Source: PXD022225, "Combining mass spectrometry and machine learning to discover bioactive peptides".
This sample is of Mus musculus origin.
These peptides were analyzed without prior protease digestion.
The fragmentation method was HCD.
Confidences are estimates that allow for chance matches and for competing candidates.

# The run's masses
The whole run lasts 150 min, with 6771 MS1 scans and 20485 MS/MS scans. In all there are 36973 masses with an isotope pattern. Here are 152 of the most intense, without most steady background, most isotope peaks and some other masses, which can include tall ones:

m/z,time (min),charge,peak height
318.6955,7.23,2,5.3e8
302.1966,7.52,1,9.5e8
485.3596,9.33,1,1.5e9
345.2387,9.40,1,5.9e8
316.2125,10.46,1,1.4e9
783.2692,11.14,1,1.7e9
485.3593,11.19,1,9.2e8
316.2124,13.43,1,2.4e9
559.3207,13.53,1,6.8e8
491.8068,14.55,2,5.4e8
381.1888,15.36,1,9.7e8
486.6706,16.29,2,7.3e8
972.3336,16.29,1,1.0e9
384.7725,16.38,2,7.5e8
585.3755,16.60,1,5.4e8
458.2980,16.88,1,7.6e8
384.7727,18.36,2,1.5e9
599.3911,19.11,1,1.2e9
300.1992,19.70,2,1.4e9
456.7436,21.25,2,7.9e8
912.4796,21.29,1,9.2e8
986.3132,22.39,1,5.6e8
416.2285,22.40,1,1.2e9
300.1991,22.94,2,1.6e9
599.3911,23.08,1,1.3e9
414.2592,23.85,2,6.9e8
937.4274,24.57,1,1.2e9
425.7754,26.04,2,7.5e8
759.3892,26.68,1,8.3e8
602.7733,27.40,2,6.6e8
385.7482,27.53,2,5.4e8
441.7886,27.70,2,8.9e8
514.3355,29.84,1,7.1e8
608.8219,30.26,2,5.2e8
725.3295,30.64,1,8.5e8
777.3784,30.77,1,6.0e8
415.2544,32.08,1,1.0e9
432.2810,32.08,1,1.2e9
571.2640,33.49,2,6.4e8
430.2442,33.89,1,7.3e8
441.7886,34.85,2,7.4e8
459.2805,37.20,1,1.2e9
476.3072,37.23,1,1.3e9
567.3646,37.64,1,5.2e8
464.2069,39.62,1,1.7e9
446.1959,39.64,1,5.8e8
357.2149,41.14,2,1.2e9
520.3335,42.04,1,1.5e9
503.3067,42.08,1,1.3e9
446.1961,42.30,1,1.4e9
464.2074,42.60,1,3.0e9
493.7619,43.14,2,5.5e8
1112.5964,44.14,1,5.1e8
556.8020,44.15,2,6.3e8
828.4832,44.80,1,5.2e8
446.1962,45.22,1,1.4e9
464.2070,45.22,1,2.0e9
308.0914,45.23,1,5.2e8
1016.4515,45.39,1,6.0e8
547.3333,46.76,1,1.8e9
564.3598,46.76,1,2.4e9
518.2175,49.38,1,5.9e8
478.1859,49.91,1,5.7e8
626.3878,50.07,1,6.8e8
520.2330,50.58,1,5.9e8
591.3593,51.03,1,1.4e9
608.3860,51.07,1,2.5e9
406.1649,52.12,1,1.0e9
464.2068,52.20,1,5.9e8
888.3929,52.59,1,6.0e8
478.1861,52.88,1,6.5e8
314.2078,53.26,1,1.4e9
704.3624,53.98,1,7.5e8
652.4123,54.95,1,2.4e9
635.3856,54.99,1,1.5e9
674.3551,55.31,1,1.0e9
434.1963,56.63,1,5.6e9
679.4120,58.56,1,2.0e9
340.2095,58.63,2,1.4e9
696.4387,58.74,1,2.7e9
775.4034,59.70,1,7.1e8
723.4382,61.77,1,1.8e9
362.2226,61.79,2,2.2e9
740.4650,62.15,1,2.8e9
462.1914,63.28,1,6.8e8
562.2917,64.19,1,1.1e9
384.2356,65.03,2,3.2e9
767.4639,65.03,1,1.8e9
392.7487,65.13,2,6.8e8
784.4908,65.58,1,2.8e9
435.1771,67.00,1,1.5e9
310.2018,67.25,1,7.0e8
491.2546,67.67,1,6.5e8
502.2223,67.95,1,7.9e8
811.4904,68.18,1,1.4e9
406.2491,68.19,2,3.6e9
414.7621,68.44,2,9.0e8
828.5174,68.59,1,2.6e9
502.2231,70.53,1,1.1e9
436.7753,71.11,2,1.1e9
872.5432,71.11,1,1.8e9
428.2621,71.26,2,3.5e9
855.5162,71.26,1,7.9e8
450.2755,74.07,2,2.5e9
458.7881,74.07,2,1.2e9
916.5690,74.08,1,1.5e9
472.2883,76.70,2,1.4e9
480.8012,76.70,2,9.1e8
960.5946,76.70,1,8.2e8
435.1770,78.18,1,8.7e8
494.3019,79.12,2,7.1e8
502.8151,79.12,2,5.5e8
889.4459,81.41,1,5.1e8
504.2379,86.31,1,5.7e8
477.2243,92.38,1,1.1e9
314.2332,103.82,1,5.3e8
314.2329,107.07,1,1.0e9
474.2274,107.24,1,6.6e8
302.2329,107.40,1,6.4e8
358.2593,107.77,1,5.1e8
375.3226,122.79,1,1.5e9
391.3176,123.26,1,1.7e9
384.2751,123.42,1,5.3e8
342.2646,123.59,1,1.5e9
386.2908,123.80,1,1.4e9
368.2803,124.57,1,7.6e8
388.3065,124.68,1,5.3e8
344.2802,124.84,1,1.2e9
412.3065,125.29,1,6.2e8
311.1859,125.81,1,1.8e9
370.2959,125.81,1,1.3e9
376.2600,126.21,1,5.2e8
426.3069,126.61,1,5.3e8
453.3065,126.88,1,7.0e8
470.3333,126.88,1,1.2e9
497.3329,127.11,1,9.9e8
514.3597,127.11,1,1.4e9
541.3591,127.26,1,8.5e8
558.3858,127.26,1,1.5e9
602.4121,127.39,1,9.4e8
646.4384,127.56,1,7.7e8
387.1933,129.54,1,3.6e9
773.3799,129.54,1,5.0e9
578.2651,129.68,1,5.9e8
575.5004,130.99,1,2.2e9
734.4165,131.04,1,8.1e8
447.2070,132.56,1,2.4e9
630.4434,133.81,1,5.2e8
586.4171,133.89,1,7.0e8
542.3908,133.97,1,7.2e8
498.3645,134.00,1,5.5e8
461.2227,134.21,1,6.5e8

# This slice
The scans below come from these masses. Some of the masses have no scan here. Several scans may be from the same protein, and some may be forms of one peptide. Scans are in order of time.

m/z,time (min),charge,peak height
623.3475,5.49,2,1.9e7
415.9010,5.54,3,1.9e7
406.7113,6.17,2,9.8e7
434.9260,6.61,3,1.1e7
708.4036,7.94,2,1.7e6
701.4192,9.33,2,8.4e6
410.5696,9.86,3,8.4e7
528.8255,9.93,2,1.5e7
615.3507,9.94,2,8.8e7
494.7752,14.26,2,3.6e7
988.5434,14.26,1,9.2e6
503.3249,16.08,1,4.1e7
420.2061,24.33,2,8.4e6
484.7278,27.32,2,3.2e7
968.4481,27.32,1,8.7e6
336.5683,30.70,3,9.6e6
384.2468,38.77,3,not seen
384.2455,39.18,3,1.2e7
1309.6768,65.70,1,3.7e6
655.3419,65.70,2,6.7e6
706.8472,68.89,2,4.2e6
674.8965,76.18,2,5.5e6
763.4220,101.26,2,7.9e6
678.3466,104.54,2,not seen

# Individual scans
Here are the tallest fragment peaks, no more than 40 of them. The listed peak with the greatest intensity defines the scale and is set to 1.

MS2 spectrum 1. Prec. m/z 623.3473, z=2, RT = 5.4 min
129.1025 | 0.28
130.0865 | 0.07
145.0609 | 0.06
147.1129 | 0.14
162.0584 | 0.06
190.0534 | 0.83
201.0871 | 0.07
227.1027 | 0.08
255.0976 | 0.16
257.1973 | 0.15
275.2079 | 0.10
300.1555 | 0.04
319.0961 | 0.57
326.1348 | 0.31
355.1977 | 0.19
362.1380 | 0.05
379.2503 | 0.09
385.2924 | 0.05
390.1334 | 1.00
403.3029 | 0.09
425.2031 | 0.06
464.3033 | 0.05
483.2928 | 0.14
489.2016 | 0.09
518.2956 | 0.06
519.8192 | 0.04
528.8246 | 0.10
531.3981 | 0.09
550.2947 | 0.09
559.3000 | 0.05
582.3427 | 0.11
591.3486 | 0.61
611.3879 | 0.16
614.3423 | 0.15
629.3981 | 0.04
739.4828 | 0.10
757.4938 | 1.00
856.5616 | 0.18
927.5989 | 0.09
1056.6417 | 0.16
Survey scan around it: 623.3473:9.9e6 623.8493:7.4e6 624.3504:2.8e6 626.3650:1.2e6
Marked peaks:
y1	147.11
y2	275.21
y3	403.30
y4	531.40
y6	757.49
y6(2+)	379.25
y7	856.56
y8	927.60
y8(2+)	464.30
y9	1056.64
y9(2+)	528.82
b1	190.05
b2	319.10
b3	390.13
b4	489.20
b9(2+)	550.29
y1-H2O	129.10
y1-NH3	130.09
y2-H2O	257.20
y3-H2O	385.29
y6-H2O	739.48
y9-H2O(2+)	519.82
b2-CH4SO	255.10
b3-CH4SO	326.13
b4-CH4SO	425.20
a1	162.06
a3	362.14
precursor-CH4SO(2+)	591.35
precursor-H2O(2+)	614.34
int(EA)	201.09
int(PE)	227.10
int(EAV)	300.16
int(PEK)	355.20
int(PEKK)	483.29
int(PEKKK)	611.39
Candidate: [+42.0106]-M[+15.9949]EAVPEKKKK
Chance of being right: 99%

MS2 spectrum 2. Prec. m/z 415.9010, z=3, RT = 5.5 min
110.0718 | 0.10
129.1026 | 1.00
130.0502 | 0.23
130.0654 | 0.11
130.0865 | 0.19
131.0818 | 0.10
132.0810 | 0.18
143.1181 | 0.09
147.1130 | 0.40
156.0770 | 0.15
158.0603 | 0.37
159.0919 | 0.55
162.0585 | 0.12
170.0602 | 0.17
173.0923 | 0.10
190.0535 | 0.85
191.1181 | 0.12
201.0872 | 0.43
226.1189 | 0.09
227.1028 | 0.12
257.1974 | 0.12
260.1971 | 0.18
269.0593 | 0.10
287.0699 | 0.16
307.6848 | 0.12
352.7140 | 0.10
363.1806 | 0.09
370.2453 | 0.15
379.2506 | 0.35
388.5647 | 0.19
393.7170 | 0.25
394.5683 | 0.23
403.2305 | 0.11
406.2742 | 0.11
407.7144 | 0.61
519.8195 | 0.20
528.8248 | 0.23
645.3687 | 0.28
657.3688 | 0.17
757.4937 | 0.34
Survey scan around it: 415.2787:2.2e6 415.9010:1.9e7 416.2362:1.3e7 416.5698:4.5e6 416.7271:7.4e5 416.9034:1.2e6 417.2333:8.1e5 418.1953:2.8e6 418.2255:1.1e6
Same neutral mass as scan 1, at another charge and at about the same time. Recurring here: that scan's b1, y1, y6, y6(2+) and y9(2+).
Marked peaks:
y1	147.11
y6	757.49
y6(2+)	379.25
y9(2+)	528.82
b1	190.05
y1-H2O	129.10
y1-NH3	130.09
y2-H2O	257.20
y6-H2O(2+)	370.25
y9-H2O(2+)	519.82
a1	162.06
precursor-CH4SO(3+)	394.57
Candidate: [+42.0106]-M[+15.9949]EAVPEKKKK
Chance of being right: 90%

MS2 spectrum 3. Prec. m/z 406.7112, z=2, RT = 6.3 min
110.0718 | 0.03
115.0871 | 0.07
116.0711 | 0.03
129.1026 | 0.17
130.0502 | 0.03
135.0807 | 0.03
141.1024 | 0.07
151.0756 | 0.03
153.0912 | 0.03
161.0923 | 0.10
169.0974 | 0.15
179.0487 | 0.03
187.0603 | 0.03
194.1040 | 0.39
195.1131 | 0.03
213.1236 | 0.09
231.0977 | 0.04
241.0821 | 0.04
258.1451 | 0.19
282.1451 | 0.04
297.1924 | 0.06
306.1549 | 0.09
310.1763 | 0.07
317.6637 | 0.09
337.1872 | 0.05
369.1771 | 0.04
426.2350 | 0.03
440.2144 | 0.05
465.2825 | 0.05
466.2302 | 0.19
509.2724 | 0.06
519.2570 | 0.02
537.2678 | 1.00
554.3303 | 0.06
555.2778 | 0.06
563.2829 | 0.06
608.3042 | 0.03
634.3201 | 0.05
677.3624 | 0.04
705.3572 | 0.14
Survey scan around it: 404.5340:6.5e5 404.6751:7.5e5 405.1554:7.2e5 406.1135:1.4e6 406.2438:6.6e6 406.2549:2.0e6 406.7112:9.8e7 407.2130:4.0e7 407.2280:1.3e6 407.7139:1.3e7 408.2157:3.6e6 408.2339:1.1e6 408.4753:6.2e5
Marked peaks:
y2	161.09
y3	258.15
y5	426.24
y6	554.33
b5	555.28
b2-H2O	241.08
b3-H2O	369.18
b4-H2O	466.23
b5-H2O	537.27
b6-H2O	634.32
b6-H2O(2+)	317.66
b7-H2O	705.36
a2	231.10
int(PA-CO)	141.10
int(PA)	169.10
int(KPA)	297.19
int(PAPA)	337.19
Candidate: EEKPAPAA
Chance of being right: 90%

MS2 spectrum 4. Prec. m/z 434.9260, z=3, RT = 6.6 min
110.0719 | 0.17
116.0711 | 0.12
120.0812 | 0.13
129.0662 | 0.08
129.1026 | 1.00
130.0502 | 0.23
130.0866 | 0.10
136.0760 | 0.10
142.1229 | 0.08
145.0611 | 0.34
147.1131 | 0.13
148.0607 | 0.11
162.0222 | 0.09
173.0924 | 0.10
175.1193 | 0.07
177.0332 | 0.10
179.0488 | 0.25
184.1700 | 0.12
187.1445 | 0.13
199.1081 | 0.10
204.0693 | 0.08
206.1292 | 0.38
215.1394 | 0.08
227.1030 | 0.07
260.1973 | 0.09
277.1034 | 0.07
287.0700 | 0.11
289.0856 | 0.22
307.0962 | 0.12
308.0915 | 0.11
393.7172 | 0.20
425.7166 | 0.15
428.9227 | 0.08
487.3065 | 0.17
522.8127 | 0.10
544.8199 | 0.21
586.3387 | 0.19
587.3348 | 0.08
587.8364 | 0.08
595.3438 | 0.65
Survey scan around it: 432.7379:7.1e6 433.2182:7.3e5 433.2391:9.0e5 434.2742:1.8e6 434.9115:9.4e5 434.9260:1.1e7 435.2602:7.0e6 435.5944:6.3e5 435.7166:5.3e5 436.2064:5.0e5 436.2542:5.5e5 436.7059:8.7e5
Marked peaks:
y1	147.11
y2	260.20
y8(2+)	487.31
y9(2+)	544.82
y10(2+)	595.34
b2	215.14
y1-H2O	129.10
y1-NH3	130.09
y10-H2O(2+)	586.34
a2	187.14
precursor-H2O(3+)	428.92
Candidate: ITDKEKAEKLK
Chance of being right: 99%

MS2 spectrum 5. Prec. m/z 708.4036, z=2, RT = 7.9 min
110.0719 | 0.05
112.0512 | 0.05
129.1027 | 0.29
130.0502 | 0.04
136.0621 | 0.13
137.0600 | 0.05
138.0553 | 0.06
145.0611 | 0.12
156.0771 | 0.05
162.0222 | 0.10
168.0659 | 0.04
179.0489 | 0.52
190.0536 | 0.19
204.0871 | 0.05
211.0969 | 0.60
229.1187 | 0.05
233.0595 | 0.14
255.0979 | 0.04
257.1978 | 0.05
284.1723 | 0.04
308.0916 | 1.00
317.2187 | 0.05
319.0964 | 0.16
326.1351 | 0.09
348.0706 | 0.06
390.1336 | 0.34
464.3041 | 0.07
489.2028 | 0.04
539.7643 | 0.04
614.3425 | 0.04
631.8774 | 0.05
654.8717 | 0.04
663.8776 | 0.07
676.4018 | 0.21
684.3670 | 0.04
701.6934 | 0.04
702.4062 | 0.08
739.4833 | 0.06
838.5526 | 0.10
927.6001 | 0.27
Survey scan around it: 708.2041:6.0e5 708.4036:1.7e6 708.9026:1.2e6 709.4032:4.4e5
Compared with scan 2, this peptide measures about 170.11 Da heavier. Recurring here: that scan's b1. Moved by the same mass, divided by the ion's charge: scan 2's y1 to 317.22 (y3 here), y6 to 927.60 (y8 here), y6(2+) to 464.30 (y8(2+) here).
Marked peaks:
y3	317.22
y8	927.60
y8(2+)	464.30
b1	190.05
b2	319.10
b3	390.13
b4	489.20
b10(2+)	614.34
b11(2+)	663.88
b2-CH4SO	255.10
b3-CH4SO	326.14
b11-H2O(2+)	654.87
precursor-CH4SO(2+)	676.40
int(PEKKKK)	739.48
Candidate: [+42.0106]-M[+15.9949]EAVPEKKKKVA
Chance of being right: 99%

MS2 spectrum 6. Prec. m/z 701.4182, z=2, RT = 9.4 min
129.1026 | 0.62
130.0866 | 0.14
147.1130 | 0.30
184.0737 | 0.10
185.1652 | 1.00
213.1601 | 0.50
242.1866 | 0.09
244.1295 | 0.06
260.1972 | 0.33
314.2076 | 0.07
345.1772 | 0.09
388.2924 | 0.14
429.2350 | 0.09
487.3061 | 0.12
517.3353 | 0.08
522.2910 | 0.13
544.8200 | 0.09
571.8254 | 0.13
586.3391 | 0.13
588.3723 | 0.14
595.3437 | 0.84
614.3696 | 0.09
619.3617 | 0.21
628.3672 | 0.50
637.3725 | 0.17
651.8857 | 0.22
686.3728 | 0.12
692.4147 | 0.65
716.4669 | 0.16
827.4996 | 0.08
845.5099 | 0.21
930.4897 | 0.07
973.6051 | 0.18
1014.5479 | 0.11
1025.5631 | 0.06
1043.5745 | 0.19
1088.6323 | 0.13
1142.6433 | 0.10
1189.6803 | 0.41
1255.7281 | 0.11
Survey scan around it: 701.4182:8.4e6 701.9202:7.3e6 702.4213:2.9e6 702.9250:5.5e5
Relative to scan 4, the neutral mass is about 99.07 Da heavier. Recurring here: that scan's y1, y2, y8(2+), y9(2+) and y10(2+). Shifted by that mass: that scan's b2 to 314.21 (b3 here).
Marked peaks:
y1	147.11
y2	260.20
y3	388.29
y4	517.34
y5	588.37
y6	716.47
y7	845.51
y8	973.61
y8(2+)	487.31
y9	1088.63
y9(2+)	544.82
y10	1189.68
y10(2+)	595.34
y11(2+)	651.89
b2	213.16
b3	314.21
b4	429.24
b6	686.37
b9	1014.55
b10	1142.64
b10(2+)	571.83
b11	1255.73
b11(2+)	628.37
y1-H2O	129.10
y1-NH3	130.09
y2-H2O	242.19
y7-H2O	827.50
y10-H2O(2+)	586.34
b11-H2O(2+)	619.36
a2	185.17
precursor-H2O(2+)	692.41
int(DK)	244.13
int(TDK)	345.18
Candidate: VITDKEKAEKLK
Chance of being right: 99%

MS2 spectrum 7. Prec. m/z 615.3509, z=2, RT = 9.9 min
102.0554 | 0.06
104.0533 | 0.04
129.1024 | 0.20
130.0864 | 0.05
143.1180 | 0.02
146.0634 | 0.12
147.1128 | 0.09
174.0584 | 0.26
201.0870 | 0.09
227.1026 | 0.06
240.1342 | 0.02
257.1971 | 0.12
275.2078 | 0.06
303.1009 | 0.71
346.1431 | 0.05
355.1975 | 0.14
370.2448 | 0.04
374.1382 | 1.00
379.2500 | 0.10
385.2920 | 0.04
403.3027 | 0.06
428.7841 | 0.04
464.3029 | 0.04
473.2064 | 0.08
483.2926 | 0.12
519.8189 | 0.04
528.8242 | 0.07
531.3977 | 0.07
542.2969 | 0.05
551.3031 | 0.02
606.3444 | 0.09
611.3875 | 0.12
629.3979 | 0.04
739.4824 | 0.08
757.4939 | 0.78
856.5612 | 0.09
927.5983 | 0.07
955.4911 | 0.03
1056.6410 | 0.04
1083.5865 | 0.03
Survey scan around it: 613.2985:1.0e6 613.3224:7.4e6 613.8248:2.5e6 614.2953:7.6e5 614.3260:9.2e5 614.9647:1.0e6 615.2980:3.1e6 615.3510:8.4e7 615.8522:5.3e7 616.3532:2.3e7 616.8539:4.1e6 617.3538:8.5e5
Against scan 1, the neutral mass is about 15.99 Da lighter. Shared peaks include scan 1's y4, y6, y6(2+), y7, y8, y8(2+), y9 and y9(2+). Moved by the same mass, divided by the ion's charge: that scan's b1 to 174.06, b2 to 303.10, b3 to 374.14, b4 to 473.21, b9(2+) to 542.30.
Marked peaks:
y1	147.11
y2	275.21
y3	403.30
y4	531.40
y6	757.49
y6(2+)	379.25
y7	856.56
y7(2+)	428.78
y8	927.60
y8(2+)	464.30
y9	1056.64
y9(2+)	528.82
b1	174.06
b2	303.10
b3	374.14
b4	473.21
b8	955.49
b9	1083.59
b9(2+)	542.30
y1-H2O	129.10
y1-NH3	130.09
y2-H2O	257.20
y3-H2O	385.29
y6-H2O	739.48
y6-H2O(2+)	370.24
y9-H2O(2+)	519.82
a1	146.06
a3	346.14
precursor-H2O(2+)	606.34
int(EA)	201.09
int(PE)	227.10
int(PEK)	355.20
int(PEKK)	483.29
int(PEKKK)	611.39
E immonium	102.06
M immonium	104.05
Candidate: [+42.0106]-MEAVPEKKKK
Chance of being right: 99%

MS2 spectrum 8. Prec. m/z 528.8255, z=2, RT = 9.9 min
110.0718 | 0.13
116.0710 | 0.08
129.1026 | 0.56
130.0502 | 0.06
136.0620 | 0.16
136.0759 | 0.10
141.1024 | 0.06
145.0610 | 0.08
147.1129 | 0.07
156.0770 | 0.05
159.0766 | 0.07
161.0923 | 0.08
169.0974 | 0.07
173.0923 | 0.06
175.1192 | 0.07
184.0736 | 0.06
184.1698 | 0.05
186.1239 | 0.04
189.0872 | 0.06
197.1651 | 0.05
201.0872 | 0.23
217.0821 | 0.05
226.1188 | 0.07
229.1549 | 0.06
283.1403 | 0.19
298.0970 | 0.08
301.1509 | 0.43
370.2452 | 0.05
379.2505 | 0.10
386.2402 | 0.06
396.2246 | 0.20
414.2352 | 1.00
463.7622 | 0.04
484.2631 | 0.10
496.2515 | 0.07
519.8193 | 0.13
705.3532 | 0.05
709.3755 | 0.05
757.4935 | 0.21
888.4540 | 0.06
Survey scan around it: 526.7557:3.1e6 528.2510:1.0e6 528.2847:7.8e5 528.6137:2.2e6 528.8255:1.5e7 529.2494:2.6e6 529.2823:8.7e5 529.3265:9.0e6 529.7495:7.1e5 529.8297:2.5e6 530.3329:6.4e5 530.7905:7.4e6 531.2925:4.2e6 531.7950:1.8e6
Relative to scan 7, the neutral mass is about 173.05 Da lighter. Recurring here: that scan's y1, y6 and y6(2+). Moved by the same mass: that scan's b3 to 201.09 (b2 here).
Marked peaks:
y1	147.11
y6	757.49
y6(2+)	379.25
b2	201.09
y1-H2O	129.10
y6-H2O(2+)	370.25
a2	173.09
precursor-H2O(2+)	519.82
Candidate: EAVPEKKKK
Chance of being right: 90%

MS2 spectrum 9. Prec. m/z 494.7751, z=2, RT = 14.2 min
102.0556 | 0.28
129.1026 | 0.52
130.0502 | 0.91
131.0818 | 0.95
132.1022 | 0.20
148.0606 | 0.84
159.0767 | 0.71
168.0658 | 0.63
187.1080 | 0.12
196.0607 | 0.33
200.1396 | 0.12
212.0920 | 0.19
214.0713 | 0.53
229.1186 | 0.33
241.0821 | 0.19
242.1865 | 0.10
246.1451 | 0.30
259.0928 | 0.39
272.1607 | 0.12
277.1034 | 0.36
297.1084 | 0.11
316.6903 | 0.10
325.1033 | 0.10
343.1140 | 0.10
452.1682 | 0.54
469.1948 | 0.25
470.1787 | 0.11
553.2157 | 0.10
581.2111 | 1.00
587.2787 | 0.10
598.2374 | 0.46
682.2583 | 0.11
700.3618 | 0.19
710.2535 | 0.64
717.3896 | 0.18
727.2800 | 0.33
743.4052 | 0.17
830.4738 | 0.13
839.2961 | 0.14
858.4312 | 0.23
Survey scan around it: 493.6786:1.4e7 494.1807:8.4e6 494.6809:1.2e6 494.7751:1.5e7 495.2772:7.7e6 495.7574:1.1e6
Marked peaks:
y1	132.10
y2	246.15
y6	717.39
y7	830.47
b2	159.08
b3	272.16
b7	743.41
y2-NH3	229.12
y6-NH3	700.36
a2	131.08
Candidate: SAIKNTQNL
Chance of being right: 99%

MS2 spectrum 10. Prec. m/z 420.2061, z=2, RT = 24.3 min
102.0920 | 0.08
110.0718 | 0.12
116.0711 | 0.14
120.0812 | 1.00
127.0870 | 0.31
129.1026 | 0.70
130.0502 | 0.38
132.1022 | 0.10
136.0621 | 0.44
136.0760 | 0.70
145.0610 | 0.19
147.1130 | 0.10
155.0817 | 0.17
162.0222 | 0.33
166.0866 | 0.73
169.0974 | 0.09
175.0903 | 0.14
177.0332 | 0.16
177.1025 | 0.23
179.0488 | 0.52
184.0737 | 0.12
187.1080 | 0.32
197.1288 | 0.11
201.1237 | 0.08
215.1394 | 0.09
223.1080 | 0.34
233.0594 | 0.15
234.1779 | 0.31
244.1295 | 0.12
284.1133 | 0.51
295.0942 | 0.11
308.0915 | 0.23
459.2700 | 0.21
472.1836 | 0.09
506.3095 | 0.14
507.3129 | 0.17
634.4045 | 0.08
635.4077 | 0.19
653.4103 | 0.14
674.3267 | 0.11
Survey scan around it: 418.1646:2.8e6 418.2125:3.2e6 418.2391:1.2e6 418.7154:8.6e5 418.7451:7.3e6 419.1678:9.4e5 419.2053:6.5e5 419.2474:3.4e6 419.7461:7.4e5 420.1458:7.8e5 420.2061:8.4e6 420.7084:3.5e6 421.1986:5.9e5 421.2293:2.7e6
Marked peaks:
y1	166.09
y2	223.11
b7	674.33
b2-NH3	169.10
F immonium	120.08
Y immonium	136.08
Candidate: KGPNGYGF
Chance of being right: 45%

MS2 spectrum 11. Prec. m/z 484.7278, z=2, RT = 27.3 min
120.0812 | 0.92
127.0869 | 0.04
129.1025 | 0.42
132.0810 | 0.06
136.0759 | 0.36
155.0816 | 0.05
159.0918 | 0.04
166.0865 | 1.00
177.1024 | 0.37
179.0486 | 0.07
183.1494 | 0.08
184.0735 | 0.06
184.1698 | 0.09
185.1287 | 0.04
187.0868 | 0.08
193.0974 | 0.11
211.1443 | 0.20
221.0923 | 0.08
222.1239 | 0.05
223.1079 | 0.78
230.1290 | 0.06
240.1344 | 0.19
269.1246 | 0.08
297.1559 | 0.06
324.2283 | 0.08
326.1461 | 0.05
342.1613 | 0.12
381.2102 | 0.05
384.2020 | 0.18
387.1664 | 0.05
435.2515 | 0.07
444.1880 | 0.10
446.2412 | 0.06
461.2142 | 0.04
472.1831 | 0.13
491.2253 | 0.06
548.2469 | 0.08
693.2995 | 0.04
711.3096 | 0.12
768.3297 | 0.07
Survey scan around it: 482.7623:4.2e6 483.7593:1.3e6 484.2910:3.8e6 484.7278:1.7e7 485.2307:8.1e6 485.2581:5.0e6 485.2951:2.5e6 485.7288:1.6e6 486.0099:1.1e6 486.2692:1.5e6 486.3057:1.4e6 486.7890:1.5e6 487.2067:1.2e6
Marked peaks:
y1	166.09
y2	223.11
y7	711.31
b2-H2O	240.13
b3-H2O	297.16
int(GP-CO)	127.09
int(GP)	155.08
int(GY-CO)	193.10
int(GY)	221.09
int(GPN)	269.12
int(GPNG)	326.15
F immonium	120.08
Y immonium	136.08
Candidate: EKGPNGYGF
Chance of being right: 90%

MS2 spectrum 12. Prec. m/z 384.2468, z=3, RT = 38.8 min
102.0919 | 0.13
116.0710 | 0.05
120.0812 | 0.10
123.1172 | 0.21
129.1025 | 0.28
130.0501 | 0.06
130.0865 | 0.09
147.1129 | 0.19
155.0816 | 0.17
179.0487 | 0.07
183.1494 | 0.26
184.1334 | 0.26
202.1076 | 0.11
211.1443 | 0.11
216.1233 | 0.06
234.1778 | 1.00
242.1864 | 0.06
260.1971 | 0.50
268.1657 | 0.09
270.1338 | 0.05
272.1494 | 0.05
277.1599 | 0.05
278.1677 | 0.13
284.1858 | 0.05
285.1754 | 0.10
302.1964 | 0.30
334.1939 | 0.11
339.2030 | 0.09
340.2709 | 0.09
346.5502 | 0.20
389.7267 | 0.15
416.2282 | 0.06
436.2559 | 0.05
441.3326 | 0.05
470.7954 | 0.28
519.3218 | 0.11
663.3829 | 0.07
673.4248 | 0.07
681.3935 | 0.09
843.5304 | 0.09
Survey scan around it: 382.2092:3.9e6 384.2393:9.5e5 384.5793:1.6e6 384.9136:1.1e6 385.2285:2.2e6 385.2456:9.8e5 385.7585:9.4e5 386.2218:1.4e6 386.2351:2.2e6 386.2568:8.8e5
Marked peaks:
y1	147.11
y2	260.20
y6	673.42
y8	843.53
y9(2+)	470.80
y10(2+)	519.32
y10(3+)	346.55
b2	211.14
y1-H2O	129.10
y1-NH3	130.09
y2-H2O	242.19
a2	183.15
int(PGL)	268.17
int(PGLA)	339.20
int(PPGLA)	436.26
Candidate: LPPGLAVKDLK
Chance of being right: 99%

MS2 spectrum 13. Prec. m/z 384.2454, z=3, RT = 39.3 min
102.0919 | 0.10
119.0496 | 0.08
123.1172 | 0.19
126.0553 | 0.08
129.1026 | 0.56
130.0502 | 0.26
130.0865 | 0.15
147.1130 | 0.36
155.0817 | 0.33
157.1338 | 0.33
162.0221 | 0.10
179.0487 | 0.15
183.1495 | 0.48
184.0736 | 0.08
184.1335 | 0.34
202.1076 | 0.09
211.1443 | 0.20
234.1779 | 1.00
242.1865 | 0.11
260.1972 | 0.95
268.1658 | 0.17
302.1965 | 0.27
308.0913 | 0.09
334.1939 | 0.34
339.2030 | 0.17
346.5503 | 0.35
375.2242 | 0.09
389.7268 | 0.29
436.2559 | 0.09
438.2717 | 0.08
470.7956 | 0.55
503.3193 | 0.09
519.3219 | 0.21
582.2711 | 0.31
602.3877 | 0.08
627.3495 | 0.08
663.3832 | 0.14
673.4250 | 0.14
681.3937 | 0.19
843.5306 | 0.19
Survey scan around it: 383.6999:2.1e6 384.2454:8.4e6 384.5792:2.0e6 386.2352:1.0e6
Same precursor as scan 12. Shared peaks include scan 12's b2, y1, y2, y6, y8, y9(2+), y10(2+) and y10(3+).
Marked peaks:
y1	147.11
y2	260.20
y3	375.22
y4	503.32
y5	602.39
y6	673.43
y8	843.53
y9(2+)	470.80
y10(2+)	519.32
y10(3+)	346.55
b2	211.14
y1-H2O	129.10
y1-NH3	130.09
y2-H2O	242.19
a2	183.15
int(PGL)	268.17
int(PGLA)	339.20
int(PPGLA)	436.26
int(PGLAV)	438.27
Candidate: LPPGLAVKDLK
Chance of being right: 99%

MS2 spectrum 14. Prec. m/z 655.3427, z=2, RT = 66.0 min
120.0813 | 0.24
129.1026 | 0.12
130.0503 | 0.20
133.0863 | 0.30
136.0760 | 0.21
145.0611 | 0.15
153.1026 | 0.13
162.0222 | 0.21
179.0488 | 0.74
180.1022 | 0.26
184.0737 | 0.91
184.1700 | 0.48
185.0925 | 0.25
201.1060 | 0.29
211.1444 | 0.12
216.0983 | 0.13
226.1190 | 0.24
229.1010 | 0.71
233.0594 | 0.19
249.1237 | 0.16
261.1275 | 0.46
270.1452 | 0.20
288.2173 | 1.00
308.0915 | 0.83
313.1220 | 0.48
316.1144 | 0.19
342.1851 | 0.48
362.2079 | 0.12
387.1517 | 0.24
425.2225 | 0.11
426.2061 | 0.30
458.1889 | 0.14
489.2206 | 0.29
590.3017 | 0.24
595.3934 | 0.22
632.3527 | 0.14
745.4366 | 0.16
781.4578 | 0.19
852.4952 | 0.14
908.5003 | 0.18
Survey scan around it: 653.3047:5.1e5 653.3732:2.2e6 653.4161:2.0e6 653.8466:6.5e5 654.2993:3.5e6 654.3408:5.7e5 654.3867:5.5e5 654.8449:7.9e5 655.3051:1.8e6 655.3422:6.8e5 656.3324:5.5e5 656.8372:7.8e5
Marked peaks:
y5	595.39
y7	781.46
y8	852.50
b1	130.05
b3	316.11
b4	387.15
b5	458.19
Candidate: [+42.0106]-SADAAAGEPLPRL
Chance of being right: 90%

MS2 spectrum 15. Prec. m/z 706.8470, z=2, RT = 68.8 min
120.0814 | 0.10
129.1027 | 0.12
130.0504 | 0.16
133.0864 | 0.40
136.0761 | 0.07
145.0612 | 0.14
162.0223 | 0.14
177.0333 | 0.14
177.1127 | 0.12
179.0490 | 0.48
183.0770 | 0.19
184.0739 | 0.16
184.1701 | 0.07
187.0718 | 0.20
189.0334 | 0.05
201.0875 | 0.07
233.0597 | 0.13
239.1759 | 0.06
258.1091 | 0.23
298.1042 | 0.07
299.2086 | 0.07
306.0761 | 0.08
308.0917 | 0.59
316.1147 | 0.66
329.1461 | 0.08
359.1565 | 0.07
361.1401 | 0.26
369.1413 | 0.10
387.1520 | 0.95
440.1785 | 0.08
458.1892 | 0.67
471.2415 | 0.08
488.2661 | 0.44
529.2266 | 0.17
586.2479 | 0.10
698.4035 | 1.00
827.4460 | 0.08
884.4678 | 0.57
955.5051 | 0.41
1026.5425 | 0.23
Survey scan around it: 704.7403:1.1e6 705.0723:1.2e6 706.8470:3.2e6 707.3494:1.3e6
Compared with scan 14, this peptide measures about 103.01 Da heavier. Shared peaks include that scan's b1, b3, b4 and b5. Moved by the same mass: that scan's y5 to 698.40 (y6 here), y7 to 884.47 (y8 here), y8 to 955.51 (y9 here).
Marked peaks:
y4	488.27
y6	698.40
y7	827.45
y8	884.47
y9	955.51
y10	1026.54
b1	130.05
b2	201.09
b3	316.11
b4	387.15
b5	458.19
b6	529.23
b7	586.25
y4-NH3	471.24
b2-H2O	183.08
b3-H2O	298.10
b4-H2O	369.14
b5-H2O	440.18
a4	359.16
int(AD)	187.07
int(ADA)	258.11
int(ADAA)	329.15
Candidate: [+42.0106]-SADAAAGEPLPRLC
Chance of being right: 99%

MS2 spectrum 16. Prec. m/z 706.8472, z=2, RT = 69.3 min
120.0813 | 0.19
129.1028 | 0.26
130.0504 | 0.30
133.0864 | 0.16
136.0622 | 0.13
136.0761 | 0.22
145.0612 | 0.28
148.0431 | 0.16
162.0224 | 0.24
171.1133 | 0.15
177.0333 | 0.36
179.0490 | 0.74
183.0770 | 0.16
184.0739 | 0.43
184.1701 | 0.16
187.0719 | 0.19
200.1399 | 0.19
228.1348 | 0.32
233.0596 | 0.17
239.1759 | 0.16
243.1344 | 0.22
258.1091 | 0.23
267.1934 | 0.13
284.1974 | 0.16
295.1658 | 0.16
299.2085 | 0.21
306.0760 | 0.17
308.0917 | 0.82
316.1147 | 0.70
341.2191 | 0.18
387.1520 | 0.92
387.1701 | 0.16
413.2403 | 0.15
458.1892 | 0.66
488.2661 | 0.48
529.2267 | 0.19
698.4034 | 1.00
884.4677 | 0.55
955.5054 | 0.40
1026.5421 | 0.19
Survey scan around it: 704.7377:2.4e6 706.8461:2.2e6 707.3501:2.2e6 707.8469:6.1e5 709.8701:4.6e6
Same precursor as scan 15 and at about the same time. The peaks in common include that scan's b4, b5, b6, y4, y6, y8, y9 and y10.
Marked peaks:
y4	488.27
y6	698.40
y8	884.47
y9	955.51
y10	1026.54
b1	130.05
b3	316.11
b4	387.15
b5	458.19
b6	529.23
b2-H2O	183.08
int(AD)	187.07
int(ADA)	258.11
Candidate: [+42.0106]-SADAAAGEPLPRLC
Chance of being right: 99%

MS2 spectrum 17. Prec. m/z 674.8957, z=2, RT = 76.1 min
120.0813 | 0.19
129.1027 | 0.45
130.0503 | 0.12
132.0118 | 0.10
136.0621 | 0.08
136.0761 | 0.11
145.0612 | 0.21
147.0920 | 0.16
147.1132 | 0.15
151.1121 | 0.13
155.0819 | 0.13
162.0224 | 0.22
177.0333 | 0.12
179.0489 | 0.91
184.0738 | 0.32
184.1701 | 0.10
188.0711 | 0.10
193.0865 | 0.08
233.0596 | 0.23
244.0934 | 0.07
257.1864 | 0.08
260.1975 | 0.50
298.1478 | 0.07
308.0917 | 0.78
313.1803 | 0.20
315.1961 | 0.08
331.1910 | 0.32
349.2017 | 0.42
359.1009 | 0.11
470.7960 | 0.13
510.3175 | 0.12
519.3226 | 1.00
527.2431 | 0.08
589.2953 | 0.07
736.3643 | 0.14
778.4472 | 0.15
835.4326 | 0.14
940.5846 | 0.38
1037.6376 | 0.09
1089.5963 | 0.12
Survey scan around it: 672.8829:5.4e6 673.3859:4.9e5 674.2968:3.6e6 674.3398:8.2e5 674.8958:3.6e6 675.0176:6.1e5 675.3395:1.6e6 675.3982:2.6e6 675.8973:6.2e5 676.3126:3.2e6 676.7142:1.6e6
Against scan 12, this peptide measures about 198.06 Da heavier. Shared peaks include that scan's y1, y2, y9(2+) and y10(2+).
Marked peaks:
y1	147.11
y2	260.20
y9	940.58
y9(2+)	470.80
y10	1037.64
y10(2+)	519.32
b11	1089.60
y1-H2O	129.10
y10-H2O(2+)	510.32
Candidate: [-17.0265]-QSLPPGLAVKDLK
Chance of being right: 90%

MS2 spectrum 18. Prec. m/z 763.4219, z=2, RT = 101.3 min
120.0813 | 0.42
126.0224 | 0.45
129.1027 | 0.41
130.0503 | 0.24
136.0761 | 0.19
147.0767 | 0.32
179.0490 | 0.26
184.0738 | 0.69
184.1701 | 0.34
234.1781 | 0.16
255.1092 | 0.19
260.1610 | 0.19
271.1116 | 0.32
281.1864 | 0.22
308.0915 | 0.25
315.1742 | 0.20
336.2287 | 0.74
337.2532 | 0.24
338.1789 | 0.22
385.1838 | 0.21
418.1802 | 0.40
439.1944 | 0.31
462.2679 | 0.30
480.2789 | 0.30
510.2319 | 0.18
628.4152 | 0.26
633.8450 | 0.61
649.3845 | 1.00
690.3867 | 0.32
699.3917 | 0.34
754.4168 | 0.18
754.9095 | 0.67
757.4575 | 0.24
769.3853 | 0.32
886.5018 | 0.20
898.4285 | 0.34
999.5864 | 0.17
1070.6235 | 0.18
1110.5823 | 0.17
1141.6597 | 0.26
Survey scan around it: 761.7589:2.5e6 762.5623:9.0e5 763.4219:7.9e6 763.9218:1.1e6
Marked peaks:
y1	147.08
y2	260.16
y5	628.42
y6	757.46
y7	886.50
y8	999.59
y9	1070.62
y10	1141.66
y11(2+)	649.38
b3	385.18
b7	769.39
b8	898.43
b10	1110.58
b11(2+)	633.85
b12(2+)	690.39
y1-NH3	130.05
b4-NH3	439.19
b5-NH3	510.23
precursor-H2O(2+)	754.42
precursor-NH3(2+)	754.91
Candidate: [+42.0106]-ADRAALEELVRLQ
Chance of being right: 99%

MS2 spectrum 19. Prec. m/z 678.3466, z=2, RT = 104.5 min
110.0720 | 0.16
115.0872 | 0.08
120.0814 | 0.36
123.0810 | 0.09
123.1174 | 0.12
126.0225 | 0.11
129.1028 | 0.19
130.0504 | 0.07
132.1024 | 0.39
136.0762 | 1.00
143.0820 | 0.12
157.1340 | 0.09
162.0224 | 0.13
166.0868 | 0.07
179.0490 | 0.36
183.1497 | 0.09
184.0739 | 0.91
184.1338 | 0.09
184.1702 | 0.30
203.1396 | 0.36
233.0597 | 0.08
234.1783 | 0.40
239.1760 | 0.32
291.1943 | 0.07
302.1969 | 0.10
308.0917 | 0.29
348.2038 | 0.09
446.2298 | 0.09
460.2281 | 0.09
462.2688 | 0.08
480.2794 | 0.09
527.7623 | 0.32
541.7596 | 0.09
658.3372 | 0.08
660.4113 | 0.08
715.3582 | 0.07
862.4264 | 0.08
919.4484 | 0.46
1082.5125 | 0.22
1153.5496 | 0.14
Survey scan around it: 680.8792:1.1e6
Marked peaks:
y1	132.10
y2	203.14
b3	348.20
b5	658.34
b6	715.36
b7	862.43
b8	919.45
b8(2+)	460.23
b9	1082.51
b9(2+)	541.76
b10	1153.55
a2	183.15
int(AA-CO)	115.09
int(AA)	143.08
H immonium	110.07
F immonium	120.08
Y immonium	136.08
Candidate: PLHYFGFGYAAL
Chance of being right: 99%

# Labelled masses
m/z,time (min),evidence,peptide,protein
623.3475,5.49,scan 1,[+42.0106]-M[+15.9949]EAVPEKKKK,Rpl7
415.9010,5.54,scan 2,[+42.0106]-M[+15.9949]EAVPEKKKK,Rpl7
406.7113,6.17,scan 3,EEKPAPAA,-
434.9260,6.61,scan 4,ITDKEKAEKLK,Rpl38
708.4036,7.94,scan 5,[+42.0106]-M[+15.9949]EAVPEKKKKVA,Rpl7
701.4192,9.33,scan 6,VITDKEKAEKLK,Rpl38
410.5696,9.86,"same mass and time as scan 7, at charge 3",[+42.0106]-MEAVPEKKKK,Rpl7
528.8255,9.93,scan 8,EAVPEKKKK,Rpl7
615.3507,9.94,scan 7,[+42.0106]-MEAVPEKKKK,Rpl7
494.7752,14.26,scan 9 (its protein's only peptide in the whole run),SAIKNTQNL,Mug2 (rests on one peptide)
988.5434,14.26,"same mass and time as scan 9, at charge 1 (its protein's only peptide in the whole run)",SAIKNTQNL,Mug2 (rests on one peptide)
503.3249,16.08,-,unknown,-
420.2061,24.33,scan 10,KGPNGYGF (only a guess),"Nherf1, if the peptide is right"
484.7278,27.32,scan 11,EKGPNGYGF,Nherf1
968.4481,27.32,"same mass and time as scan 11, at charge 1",EKGPNGYGF,Nherf1
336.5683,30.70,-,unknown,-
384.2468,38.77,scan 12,LPPGLAVKDLK,Rpl38
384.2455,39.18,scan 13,LPPGLAVKDLK,Rpl38
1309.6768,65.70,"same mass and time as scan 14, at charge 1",[+42.0106]-SADAAAGEPLPRL,Nherf1
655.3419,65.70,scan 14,[+42.0106]-SADAAAGEPLPRL,Nherf1
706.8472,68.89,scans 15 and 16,[+42.0106]-SADAAAGEPLPRLC,Nherf1
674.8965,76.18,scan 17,[-17.0265]-QSLPPGLAVKDLK,Rpl38
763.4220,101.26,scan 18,[+42.0106]-ADRAALEELVRLQ,Hars1
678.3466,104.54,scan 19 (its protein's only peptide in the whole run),PLHYFGFGYAAL,Tmem14c (rests on one peptide)

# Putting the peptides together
- Scans 1, 2, 5, 7 and 8: 3 peptides of Large ribosomal subunit protein uL30 (Rpl7, P14148). These scans cover residues 1-12 of its 270 residues.
- Scans 4, 6, 12, 13 and 17: 4 peptides of Large ribosomal subunit protein eL38 (Rpl38, Q9JJI8). These scans cover residues 46-70 of its 70 residues.
- Scans 11, 14, 15 and 16: 3 peptides of Na(+)/H(+) exchange regulatory cofactor NHE-RF1 (Nherf1, P70441). These scans cover residues 2-15 and 18-26 of its 355 residues. Scan 10 may belong here too.